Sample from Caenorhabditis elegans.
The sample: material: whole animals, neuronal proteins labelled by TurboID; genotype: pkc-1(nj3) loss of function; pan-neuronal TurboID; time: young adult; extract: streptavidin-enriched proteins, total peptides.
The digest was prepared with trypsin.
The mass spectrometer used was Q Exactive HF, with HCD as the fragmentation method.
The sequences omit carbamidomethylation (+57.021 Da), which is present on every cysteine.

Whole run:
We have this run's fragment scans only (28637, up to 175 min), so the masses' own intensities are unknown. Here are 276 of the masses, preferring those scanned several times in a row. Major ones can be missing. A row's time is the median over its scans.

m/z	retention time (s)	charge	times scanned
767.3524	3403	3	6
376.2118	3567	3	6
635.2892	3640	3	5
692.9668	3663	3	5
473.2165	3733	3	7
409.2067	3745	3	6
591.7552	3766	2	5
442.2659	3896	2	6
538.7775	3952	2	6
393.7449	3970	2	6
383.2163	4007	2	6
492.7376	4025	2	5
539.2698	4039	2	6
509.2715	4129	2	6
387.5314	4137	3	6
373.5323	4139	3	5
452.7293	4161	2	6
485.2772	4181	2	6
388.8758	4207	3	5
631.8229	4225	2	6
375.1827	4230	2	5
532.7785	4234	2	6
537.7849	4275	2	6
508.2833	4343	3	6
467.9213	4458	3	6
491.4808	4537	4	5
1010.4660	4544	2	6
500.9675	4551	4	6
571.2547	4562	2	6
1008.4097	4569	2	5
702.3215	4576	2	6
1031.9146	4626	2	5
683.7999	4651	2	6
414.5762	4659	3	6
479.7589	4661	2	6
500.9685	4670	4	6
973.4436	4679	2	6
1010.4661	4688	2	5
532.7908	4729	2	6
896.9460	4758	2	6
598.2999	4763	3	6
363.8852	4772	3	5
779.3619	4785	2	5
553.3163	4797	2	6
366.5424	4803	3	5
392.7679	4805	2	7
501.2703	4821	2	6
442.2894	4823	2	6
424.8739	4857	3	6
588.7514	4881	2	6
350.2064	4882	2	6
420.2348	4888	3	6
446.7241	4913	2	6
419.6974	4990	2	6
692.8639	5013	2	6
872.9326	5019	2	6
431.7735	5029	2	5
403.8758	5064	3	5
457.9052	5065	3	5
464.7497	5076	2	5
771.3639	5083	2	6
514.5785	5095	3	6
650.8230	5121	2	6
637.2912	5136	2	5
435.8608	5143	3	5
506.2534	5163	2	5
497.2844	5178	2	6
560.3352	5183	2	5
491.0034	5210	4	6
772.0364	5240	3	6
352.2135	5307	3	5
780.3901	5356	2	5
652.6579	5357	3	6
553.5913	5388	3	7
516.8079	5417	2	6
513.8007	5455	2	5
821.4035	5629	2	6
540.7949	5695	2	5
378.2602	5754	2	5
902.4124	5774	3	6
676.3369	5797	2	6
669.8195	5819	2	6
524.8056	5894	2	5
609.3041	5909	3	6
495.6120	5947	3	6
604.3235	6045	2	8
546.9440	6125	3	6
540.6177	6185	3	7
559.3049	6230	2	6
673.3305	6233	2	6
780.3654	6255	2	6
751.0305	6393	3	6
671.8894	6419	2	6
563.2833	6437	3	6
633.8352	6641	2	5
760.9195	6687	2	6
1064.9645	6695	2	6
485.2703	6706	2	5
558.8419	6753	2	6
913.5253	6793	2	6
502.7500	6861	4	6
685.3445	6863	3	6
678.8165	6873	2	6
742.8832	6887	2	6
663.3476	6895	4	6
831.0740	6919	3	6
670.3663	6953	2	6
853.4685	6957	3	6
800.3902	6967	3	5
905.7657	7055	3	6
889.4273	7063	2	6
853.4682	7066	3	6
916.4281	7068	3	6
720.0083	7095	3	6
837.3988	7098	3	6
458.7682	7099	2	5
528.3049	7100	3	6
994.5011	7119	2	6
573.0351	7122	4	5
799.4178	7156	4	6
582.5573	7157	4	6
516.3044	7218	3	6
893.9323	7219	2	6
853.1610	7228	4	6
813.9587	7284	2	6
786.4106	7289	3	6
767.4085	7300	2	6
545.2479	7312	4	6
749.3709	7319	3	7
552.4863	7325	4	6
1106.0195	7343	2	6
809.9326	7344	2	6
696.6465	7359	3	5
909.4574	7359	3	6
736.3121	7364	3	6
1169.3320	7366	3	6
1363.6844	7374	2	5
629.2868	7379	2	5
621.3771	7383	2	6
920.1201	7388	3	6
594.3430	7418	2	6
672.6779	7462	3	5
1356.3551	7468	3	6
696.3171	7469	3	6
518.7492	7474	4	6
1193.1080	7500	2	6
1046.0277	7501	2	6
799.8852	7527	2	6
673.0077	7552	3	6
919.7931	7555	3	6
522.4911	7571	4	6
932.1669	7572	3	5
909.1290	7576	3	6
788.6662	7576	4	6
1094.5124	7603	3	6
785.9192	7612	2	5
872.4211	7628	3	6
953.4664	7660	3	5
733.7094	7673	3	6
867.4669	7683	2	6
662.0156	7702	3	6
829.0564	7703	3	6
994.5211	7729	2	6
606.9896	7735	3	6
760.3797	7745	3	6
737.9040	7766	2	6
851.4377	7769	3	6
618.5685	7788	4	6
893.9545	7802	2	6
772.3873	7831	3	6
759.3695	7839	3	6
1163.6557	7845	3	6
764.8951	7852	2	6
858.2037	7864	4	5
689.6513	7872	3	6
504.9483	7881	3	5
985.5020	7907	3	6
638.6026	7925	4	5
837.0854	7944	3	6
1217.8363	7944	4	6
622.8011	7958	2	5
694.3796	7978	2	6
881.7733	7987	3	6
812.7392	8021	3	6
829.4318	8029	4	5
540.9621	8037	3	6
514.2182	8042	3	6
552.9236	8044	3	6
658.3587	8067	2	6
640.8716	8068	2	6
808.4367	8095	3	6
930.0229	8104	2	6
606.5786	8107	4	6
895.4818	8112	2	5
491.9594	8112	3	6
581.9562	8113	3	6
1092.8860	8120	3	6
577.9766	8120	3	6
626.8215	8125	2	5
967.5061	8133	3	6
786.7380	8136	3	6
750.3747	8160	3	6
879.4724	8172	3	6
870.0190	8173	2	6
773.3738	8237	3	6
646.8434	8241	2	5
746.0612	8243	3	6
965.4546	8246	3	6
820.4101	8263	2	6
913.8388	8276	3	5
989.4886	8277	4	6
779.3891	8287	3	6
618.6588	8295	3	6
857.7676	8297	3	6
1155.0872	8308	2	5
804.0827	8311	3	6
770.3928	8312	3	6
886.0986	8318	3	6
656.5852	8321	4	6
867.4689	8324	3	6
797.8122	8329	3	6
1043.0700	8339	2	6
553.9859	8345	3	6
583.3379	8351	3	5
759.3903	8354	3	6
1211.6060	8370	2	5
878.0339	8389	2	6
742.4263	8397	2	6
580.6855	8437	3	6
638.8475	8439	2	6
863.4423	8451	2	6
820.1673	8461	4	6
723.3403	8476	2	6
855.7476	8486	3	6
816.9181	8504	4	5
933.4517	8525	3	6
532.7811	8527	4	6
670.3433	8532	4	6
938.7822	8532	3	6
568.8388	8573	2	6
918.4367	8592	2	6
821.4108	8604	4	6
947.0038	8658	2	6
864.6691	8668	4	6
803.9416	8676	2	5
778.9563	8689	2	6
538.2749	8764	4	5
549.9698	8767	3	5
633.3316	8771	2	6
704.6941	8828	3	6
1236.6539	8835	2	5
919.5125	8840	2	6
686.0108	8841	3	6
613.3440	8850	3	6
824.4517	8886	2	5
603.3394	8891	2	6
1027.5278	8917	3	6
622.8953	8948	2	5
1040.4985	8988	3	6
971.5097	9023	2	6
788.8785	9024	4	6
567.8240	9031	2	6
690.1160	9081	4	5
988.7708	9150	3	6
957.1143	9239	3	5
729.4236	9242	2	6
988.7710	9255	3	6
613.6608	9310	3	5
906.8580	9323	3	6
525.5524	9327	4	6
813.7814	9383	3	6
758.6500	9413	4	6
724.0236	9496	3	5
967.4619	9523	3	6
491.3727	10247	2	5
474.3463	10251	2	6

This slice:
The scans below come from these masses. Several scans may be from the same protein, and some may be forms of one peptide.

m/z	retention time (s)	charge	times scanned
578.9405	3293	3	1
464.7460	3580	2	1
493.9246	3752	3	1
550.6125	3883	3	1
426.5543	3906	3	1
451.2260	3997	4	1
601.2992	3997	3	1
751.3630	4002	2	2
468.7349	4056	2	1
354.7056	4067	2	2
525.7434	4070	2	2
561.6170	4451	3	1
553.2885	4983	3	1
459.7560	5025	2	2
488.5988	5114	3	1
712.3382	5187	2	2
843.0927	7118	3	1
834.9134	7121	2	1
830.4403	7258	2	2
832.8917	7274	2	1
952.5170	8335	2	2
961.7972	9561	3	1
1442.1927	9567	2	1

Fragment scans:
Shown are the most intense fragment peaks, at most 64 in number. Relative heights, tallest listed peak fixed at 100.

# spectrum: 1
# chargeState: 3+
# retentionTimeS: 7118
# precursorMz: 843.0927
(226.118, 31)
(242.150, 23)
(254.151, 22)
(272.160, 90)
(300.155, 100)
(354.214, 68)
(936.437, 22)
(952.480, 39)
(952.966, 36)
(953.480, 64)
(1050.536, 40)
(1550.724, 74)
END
Suggested sequence: [+42.0106]-SGIQPVPGAKPLSMWQQYGPSEK (60%)
From: Putative tricarboxylate transport protein, mitochondrial (K11H3.3, P34519), if the peptide is right
Ions assigned:
226.118 int. QP
242.150 int. IQ
254.151 int. VPG
272.160 a3
300.155 b3
354.214 int. PGAK
936.437 y8
952.480 y17 2+
1050.536 y19 2+
1550.724 y13

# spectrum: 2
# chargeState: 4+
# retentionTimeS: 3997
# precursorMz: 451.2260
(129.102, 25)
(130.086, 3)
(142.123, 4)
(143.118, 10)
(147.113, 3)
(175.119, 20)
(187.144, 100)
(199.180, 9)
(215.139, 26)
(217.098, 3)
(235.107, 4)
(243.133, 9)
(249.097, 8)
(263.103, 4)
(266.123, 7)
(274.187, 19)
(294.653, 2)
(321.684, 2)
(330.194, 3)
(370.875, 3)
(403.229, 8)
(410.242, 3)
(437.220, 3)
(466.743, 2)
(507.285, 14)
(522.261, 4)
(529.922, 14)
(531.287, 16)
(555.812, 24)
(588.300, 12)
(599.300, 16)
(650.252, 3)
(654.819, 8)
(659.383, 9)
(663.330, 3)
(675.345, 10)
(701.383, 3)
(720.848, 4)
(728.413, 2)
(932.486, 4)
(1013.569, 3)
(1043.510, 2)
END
Suggested sequence: TIFDQHQGTDKQEVR (99%)
From: Uncharacterized helicase C28H8.3 (C28H8.3, Q09475)
Ions assigned:
175.119 y1
187.144 a2
215.139 b2
235.107 int. FD-CO
263.103 int. FD
266.123 int. QH
274.187 y2
321.684 y5-NH3 2+
330.194 y5 2+
403.229 y3
466.743 y8 2+
522.261 y9-NH3 2+
529.922 y13 3+
531.287 y4
599.300 y10 2+
654.819 y11-NH3 2+
659.383 y5
663.330 y11 2+
720.848 y12 2+
932.486 y8
1043.510 y9-NH3

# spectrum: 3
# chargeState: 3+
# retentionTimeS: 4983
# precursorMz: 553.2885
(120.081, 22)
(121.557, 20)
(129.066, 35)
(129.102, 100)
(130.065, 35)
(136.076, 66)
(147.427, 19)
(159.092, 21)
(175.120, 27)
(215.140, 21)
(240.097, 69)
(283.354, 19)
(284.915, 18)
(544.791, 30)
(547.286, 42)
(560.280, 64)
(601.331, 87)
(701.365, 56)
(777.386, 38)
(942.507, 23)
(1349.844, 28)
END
Suggested sequence: QQAELEIDREGLTR (90%)
From: Vacuolar protein sorting-associated protein 13 (vps-13a, Q94010)
Ions assigned:
175.120 y1
240.097 b2-NH3
544.791 y9 2+
547.286 p-H2O 3+
601.331 y10 2+
701.365 y12 2+
942.507 y8-NH3

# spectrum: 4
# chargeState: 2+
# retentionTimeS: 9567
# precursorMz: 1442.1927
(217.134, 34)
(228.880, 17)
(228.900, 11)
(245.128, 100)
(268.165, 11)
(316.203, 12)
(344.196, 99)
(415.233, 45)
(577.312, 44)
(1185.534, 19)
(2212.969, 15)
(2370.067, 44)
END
Suggested sequence: AVPFVPISGFNGDNMLEVSSNMPWFK (60%)
From: Elongation factor 1-alpha (eef-1A.1, P53013), if the peptide is right
Ions assigned:
268.165 b3
344.196 int. VPF
415.233 b4
577.312 y4
1185.534 y21 2+
2370.067 y21

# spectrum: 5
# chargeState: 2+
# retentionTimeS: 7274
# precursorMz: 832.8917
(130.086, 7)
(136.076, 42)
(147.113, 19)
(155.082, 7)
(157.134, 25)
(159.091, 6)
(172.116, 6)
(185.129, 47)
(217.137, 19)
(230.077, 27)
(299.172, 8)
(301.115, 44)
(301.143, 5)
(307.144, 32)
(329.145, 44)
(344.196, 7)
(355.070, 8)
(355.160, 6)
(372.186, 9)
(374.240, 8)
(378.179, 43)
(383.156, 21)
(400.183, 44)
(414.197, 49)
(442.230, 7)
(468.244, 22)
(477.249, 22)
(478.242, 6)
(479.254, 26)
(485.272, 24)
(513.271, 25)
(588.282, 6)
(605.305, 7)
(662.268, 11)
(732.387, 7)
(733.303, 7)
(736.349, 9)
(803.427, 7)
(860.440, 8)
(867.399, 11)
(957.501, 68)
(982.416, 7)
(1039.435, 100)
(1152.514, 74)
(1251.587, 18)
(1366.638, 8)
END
Suggested sequence: IANDVIGDMMQVACK (99%)
From: Proteasome activator complex subunit 4 (C14C10.5, Q17971)
Ions assigned:
130.086 y1-NH3
147.113 y1
157.134 a2
185.129 b2
230.077 int. ND
299.172 b3
301.115 int. AND
307.144 y2
329.145 int. NDV
378.179 y3
400.183 int. ANDV
414.197 b4
442.230 int. NDVI
477.249 y4
485.272 a5
513.271 b5
588.282 y5-NH3
605.305 y5
736.349 y6
867.399 y7
982.416 y8
1039.435 y9
1152.514 y10
1251.587 y11
1366.638 y12

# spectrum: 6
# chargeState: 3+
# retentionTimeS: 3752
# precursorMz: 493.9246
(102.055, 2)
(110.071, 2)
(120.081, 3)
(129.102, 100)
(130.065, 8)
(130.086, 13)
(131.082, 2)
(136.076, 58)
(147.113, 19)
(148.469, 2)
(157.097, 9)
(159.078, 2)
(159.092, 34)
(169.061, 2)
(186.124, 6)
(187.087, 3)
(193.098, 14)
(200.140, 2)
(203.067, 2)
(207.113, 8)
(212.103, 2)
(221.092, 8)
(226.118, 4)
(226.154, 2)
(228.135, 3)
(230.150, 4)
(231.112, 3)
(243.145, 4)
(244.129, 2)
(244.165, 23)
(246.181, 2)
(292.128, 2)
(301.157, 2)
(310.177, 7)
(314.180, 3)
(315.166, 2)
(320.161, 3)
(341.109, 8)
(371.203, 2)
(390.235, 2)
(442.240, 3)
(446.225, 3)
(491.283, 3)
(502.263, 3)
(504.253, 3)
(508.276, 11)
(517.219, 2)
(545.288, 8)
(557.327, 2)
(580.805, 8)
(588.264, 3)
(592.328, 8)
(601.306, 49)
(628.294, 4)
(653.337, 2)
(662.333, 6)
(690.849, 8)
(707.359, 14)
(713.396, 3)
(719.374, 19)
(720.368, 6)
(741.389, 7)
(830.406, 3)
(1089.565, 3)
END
Suggested sequence: VGYAGGKQPNPTYK (99%)
From: peptide-methionine (S)-S-oxide reductase (msra-1, O02089)
Ions assigned:
129.102 a2
130.086 y1-NH3
136.076 immonium Y
147.113 y1
157.097 b2
186.124 int. GK
193.098 int. GY-CO
212.103 int. PN
221.092 int. GY
226.118 int. QP
243.145 int. GGK
292.128 int. GYA
310.177 y2
314.180 int. GKQ
320.161 b3
371.203 int. GGKQ
508.276 y4
545.288 y10 2+
580.805 y11 2+
653.337 y12-H2O 2+
662.333 y12 2+
690.849 y13 2+
719.374 y6
830.406 y7-NH3
1089.565 y10
Likely also present: DKASDAWDTTKDK, charge 3, m/z 494.24; its peaks: b2 244.129, b3 315.166, y3 390.235, y4 491.283, b6 588.264, y5 592.328, y6 707.359

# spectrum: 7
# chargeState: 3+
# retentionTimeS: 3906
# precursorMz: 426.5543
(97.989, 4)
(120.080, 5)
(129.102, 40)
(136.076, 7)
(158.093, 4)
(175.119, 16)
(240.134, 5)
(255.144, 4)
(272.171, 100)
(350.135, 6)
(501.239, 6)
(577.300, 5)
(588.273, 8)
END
Suggested sequence: VKDYALSGGDPR (90%)
From: peptide-methionine (S)-S-oxide reductase (msra-1, O02089)
Ions assigned:
136.076 immonium Y
158.093 y1-NH3
175.119 y1
255.144 y2-NH3
272.171 y2
350.135 int. DYA
501.239 y5
577.300 b5
588.273 y6

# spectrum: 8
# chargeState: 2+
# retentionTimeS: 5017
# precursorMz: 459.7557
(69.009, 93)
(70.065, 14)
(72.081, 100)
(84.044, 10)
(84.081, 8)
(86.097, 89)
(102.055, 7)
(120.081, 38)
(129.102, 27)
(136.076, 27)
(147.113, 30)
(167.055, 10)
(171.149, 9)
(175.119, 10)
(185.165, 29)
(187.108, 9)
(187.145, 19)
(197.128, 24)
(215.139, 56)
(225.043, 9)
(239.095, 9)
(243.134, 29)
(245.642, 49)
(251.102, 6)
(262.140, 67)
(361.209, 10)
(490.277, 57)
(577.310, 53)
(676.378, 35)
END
Suggested sequence: ELVSPAFR (95%)
From: Proteasome activator complex subunit 4 (C14C10.5, Q17971)
Ions assigned:
70.065 immonium P
72.081 immonium V
84.044 immonium E-H2O
86.097 immonium L/I
102.055 a1
120.081 immonium F
175.119 y1
187.108 int. VS
215.139 a2
243.134 b2
245.642 y4 2+
490.277 y4
577.310 y5
676.378 y6

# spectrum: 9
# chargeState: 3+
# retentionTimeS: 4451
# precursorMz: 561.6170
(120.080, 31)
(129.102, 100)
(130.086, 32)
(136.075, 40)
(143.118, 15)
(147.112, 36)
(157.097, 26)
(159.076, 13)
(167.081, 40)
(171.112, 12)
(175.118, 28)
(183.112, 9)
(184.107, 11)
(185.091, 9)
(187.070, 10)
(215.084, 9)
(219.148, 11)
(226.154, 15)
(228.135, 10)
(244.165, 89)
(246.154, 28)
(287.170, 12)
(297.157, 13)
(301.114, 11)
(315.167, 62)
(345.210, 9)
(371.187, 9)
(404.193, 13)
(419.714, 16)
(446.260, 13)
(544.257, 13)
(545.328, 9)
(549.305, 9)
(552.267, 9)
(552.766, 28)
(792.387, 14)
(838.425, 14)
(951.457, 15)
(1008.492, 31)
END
Suggested sequence: VGENFKQDGYVTTPK (99%)
From: Probable glutamine--tRNA ligase (qars-1, O62431)
Ions assigned:
120.080 immonium F
129.102 a2
130.086 y1-NH3
136.075 immonium Y
147.112 y1
157.097 b2
159.076 int. GE-CO
187.070 int. GE
226.154 y2-H2O
244.165 y2
301.114 int. GEN
345.210 y3
446.260 y4
545.328 y5
792.387 y14 2+
1008.492 y9

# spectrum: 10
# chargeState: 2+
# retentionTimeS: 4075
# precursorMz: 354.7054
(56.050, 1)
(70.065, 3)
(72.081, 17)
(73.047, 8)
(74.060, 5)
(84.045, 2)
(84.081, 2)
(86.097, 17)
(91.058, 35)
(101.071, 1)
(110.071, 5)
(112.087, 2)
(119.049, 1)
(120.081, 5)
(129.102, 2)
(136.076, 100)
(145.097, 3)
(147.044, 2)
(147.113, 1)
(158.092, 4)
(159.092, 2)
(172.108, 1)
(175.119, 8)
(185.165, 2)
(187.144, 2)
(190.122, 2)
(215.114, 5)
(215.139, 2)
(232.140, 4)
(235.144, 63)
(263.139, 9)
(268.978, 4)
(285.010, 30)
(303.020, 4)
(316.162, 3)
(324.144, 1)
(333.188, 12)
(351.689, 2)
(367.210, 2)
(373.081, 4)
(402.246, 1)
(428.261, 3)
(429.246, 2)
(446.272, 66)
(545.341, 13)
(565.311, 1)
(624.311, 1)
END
Suggested sequence: unknown

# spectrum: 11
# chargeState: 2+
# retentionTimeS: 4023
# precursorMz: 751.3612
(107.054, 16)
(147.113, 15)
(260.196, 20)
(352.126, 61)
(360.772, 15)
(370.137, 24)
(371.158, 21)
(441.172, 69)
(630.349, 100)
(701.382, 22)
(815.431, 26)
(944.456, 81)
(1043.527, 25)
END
Suggested sequence: EGGSGAVENAPSADIK (90%)
From: Probable electron transfer flavoprotein subunit alpha, mitochondrial (F27D4.1, Q93615)
Ions assigned:
147.113 y1
260.196 y2
370.137 b5-H2O
371.158 int. PSAD
441.172 b6-H2O
630.349 y6
701.382 y7
815.431 y8
944.456 y9
1043.527 y10

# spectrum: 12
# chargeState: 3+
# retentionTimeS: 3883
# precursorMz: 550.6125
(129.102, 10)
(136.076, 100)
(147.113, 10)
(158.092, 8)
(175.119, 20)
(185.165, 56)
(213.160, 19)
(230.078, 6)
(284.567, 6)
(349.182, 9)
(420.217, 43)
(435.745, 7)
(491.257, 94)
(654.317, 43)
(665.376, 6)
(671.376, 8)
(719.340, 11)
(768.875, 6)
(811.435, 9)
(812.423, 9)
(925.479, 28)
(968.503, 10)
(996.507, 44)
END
Suggested sequence: LVERPTDNAYAASSR (99%)
From: Proteasome activator complex subunit 4 (C14C10.5, Q17971)
Ions assigned:
136.076 immonium Y
158.092 y1-NH3
175.119 y1
185.165 a2
213.160 b2
230.078 int. DN
349.182 y3
420.217 y4
491.257 y5
654.317 y6
719.340 y13 2+
768.875 y14 2+
811.435 b7
925.479 b8
996.507 b9

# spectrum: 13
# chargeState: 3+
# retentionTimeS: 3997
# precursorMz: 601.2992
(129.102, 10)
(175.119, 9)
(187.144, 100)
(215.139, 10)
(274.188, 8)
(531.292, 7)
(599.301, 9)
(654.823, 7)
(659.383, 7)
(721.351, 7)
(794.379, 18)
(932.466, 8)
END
Same neutral mass as scan 2, in a different charge state and at about the same time. The peaks in common include scan 2's b2, y1, y2, y4, y5 and y10 2+.
Suggested sequence: TIFDQHQGTDKQEVR (99%)
From: Uncharacterized helicase C28H8.3 (C28H8.3, Q09475)
Ions assigned:
175.119 y1
187.144 a2
215.139 b2
274.188 y2
531.292 y4
599.301 y10 2+
654.823 y11-NH3 2+
659.383 y5
794.379 y13 2+

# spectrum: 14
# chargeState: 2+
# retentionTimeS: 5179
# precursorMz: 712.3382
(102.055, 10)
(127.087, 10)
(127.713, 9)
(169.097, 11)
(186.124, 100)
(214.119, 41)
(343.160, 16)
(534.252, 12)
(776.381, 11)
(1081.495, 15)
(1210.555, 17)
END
Suggested sequence: NVETFEINNDTK (60%)
From: DUF38 domain-containing protein (fbxa-72, A0A0K3ARZ7), if the peptide is right
Ions assigned:
102.055 immonium E
186.124 a2
214.119 b2
343.160 b3
1081.495 y9
1210.555 y10

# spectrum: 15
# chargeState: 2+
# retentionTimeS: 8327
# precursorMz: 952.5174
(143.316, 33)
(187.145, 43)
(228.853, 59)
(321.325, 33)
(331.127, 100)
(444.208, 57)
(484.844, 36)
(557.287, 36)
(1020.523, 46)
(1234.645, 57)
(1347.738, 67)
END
Suggested sequence: TDNLIITLEGISGSETIK (90%)
From: Probable very-long-chain enoyl-CoA reductase art-1 (art-1, Q9N5Y2)
Ions assigned:
331.127 b3
444.208 b4
557.287 b5
1020.523 y10
1234.645 y12
1347.738 y13

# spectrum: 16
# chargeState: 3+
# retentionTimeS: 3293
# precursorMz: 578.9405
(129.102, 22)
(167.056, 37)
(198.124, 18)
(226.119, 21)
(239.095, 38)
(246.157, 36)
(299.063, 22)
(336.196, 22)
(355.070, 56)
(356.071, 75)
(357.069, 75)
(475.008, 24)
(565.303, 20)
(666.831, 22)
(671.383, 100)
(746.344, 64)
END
Suggested sequence: GSVCSDSKQDPAKEAR (90%)
From: Elongation factor 1-alpha (eef-1A.1, P53013)
Ions assigned:
226.119 b3-H2O
246.157 y2
336.196 y6 2+
565.303 y10 2+
671.383 y6
746.344 y13 2+

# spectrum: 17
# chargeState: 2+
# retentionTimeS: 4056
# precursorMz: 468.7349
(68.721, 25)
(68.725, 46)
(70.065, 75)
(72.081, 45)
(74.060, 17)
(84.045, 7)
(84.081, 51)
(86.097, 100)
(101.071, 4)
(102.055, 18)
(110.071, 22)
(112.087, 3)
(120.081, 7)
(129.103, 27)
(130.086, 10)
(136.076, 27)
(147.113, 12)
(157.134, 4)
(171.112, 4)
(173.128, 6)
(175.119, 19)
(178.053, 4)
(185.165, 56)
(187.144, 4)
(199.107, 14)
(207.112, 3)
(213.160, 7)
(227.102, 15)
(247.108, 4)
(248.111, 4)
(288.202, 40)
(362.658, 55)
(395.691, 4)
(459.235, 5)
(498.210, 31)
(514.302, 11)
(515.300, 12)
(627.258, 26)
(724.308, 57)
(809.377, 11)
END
Suggested sequence: VIPEYCR (60%)
From: Probable coatomer subunit delta (copd-1, Q09236), if the peptide is right
Ions assigned:
70.065 immonium P
72.081 immonium V
84.045 immonium E-H2O
86.097 immonium L/I
102.055 immonium E
112.087 immonium R-NH3
136.076 immonium Y
175.119 y1
185.165 a2
199.107 int. PE-CO
213.160 b2
227.102 int. PE
362.658 y5 2+
498.210 y3
627.258 y4
724.308 y5

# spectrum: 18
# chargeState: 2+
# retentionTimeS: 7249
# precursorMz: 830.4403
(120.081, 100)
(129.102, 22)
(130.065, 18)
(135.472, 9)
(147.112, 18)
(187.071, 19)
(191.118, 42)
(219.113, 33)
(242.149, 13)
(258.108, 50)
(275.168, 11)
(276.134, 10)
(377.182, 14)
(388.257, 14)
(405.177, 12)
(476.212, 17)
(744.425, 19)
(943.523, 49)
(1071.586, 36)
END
Suggested sequence: AFGEALQAQLNELQK (99%)
From: Vacuolar protein sorting-associated protein 13 (vps-13a, Q94010)
Ions assigned:
120.081 immonium F
129.102 y1-H2O
147.112 y1
187.071 int. GE
191.118 a2
219.113 b2
242.149 int. LQ
258.108 int. GEA
275.168 y2
276.134 b3
377.182 a4
388.257 y3
405.177 b4
476.212 b5
744.425 y6
943.523 y8
1071.586 y9

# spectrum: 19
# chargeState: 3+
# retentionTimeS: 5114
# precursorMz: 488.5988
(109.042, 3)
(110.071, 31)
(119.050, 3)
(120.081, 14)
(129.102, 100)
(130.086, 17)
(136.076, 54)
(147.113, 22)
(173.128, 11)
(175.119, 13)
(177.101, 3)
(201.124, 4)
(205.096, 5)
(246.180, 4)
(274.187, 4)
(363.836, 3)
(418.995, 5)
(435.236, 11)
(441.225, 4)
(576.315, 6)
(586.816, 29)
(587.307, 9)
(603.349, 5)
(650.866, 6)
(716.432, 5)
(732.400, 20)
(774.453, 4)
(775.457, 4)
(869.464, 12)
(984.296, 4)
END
Suggested sequence: YKGFVHGVGCIVK (99%)
From: Putative tricarboxylate transport protein, mitochondrial (K11H3.3, P34519)
Ions assigned:
110.071 immonium H
120.081 immonium F
129.102 y1-H2O
130.086 y1-NH3
136.076 immonium Y
147.113 y1
177.101 int. GF-CO
205.096 int. GF
246.180 y2
435.236 y8 2+
441.225 int. GFVH
576.315 y5
586.816 y11 2+
650.866 y12 2+
732.400 y7
869.464 y8

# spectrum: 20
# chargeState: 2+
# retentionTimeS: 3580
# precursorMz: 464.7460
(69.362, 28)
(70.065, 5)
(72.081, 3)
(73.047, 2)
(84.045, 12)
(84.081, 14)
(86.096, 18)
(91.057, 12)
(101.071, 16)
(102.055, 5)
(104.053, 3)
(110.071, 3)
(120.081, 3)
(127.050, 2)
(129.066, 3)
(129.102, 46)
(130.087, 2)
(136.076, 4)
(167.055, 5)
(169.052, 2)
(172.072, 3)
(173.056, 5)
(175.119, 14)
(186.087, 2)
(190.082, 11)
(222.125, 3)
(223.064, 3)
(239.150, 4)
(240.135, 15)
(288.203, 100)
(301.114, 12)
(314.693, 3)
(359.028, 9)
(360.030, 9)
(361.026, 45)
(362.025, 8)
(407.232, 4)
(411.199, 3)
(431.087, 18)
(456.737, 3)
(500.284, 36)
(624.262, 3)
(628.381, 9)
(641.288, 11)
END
Suggested sequence: N[+0.9840]GQPSVGLR (95%)
From: Proteasome subunit alpha type-2 (pas-2, Q27488)
Ions assigned:
70.065 immonium P
72.081 immonium V
84.045 immonium Q-NH3
86.096 immonium L/I
101.071 immonium Q
173.056 b2
175.119 y1
288.203 y2
301.114 b3
314.693 y6 2+
407.232 y8 2+
624.262 b7-NH3
628.381 y6
641.288 b7

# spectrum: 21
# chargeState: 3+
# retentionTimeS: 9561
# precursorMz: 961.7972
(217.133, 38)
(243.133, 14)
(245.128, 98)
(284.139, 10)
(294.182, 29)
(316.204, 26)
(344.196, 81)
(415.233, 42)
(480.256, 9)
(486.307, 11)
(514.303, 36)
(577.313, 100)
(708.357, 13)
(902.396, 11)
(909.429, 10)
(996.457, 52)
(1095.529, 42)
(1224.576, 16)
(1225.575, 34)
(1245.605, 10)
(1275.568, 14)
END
Suggested sequence: AVPFVPISGFNGDNMLEVSSNMPWFK (90%)
From: Elongation factor 1-alpha (eef-1A.1, P53013)
Ions assigned:
217.133 int. PF-CO
243.133 int. LE
245.128 int. PF
284.139 int. PW
294.182 y2
344.196 int. VPF
415.233 b4
480.256 y3
486.307 a5
514.303 b5
577.313 y4
708.357 y5
909.429 y7
996.457 y8
1095.529 y9
1224.576 y10

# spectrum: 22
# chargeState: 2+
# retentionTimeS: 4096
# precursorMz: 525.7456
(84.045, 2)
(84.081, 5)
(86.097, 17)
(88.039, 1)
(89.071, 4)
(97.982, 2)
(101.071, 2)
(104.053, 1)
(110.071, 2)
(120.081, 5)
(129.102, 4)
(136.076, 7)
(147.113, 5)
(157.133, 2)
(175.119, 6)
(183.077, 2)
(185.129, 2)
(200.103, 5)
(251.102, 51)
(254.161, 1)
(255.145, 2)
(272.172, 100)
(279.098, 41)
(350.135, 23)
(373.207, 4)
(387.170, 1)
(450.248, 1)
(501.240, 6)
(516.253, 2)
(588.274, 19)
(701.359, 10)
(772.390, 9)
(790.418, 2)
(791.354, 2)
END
Relative to scan 7, the neutral mass is about 227.16 Da lighter. Recurring here: scan 7's y1, y2, y5 and y6. Moved by the same mass: that scan's b5 to 350.135 (b3 here).
Suggested sequence: DYALSGGDPR (99%)
From: peptide-methionine (S)-S-oxide reductase (msra-1, O02089)
Ions assigned:
86.097 immonium L/I
88.039 a1
136.076 immonium Y
157.133 int. AL-CO
175.119 y1
185.129 int. AL
251.102 a2
254.161 y2-H2O
255.145 y2-NH3
272.172 y2
279.098 b2
350.135 b3
501.240 y5
588.274 y6
701.359 y7
772.390 y8

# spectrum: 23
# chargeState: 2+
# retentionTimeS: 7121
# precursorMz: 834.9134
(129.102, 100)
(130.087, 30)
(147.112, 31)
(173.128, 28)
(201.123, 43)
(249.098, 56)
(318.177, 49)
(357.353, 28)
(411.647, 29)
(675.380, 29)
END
Suggested sequence: [-17.0265]-QHSNSNMVIMLIGNK (90%)
From: Ras-related protein Rab-2 (unc-108, A0A2C9C2Y0)
Ions assigned:
129.102 y1-H2O
130.087 y1-NH3
147.112 y1
249.098 b2
318.177 y3
675.380 y6

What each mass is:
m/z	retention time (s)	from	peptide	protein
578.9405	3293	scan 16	GSVCSDSKQDPAKEAR	eef-1A.1
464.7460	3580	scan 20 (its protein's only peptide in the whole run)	N[+0.9840]GQPSVGLR	pas-2 (rests on one peptide)
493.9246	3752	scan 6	VGYAGGKQPNPTYK	msra-1
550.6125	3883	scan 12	LVERPTDNAYAASSR	C14C10.5
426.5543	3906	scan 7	VKDYALSGGDPR	msra-1
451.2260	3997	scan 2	TIFDQHQGTDKQEVR	C28H8.3
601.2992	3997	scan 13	TIFDQHQGTDKQEVR	C28H8.3
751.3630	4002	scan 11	EGGSGAVENAPSADIK	F27D4.1
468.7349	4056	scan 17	VIPEYCR (uncertain)	copd-1, if the peptide is right
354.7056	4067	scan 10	unassigned	-
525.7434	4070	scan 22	DYALSGGDPR	msra-1
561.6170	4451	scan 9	VGENFKQDGYVTTPK	qars-1
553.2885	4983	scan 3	QQAELEIDREGLTR	vps-13a
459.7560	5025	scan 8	ELVSPAFR	C14C10.5
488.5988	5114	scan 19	YKGFVHGVGCIVK	K11H3.3
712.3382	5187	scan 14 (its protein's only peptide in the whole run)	NVETFEINNDTK (uncertain)	fbxa-72, if the peptide is right (rests on one peptide)
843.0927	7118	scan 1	[+42.0106]-SGIQPVPGAKPLSMWQQYGPSEK (uncertain)	K11H3.3, if the peptide is right
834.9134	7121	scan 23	[-17.0265]-QHSNSNMVIMLIGNK	unc-108
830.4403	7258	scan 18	AFGEALQAQLNELQK	vps-13a
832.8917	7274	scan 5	IANDVIGDMMQVACK	C14C10.5
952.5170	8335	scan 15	TDNLIITLEGISGSETIK	art-1
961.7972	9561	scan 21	AVPFVPISGFNGDNMLEVSSNMPWFK	eef-1A.1
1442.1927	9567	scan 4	AVPFVPISGFNGDNMLEVSSNMPWFK (uncertain)	eef-1A.1, if the peptide is right

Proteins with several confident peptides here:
- Scans 3 and 18: 2 peptides of Vacuolar protein sorting-associated protein 13 (vps-13a, Q94010). These scans cover residues 405-418 and 969-983 of its 3212 residues.
- Scans 5, 8 and 12: 3 peptides of Proteasome activator complex subunit 4 (C14C10.5, Q17971). These scans cover residues 458-465, 672-686 and 1503-1517 of its 1908 residues.
- Scans 6, 7 and 22: 3 peptides of peptide-methionine (S)-S-oxide reductase (msra-1, O02089). These scans cover residues 31-44 and 192-203 of its 207 residues.
- Scans 16 and 21: 2 peptides of Elongation factor 1-alpha (eef-1A.1, P53013). These scans cover residues 187-212 and 323-338 of its 463 residues. Scan 4 may belong here too.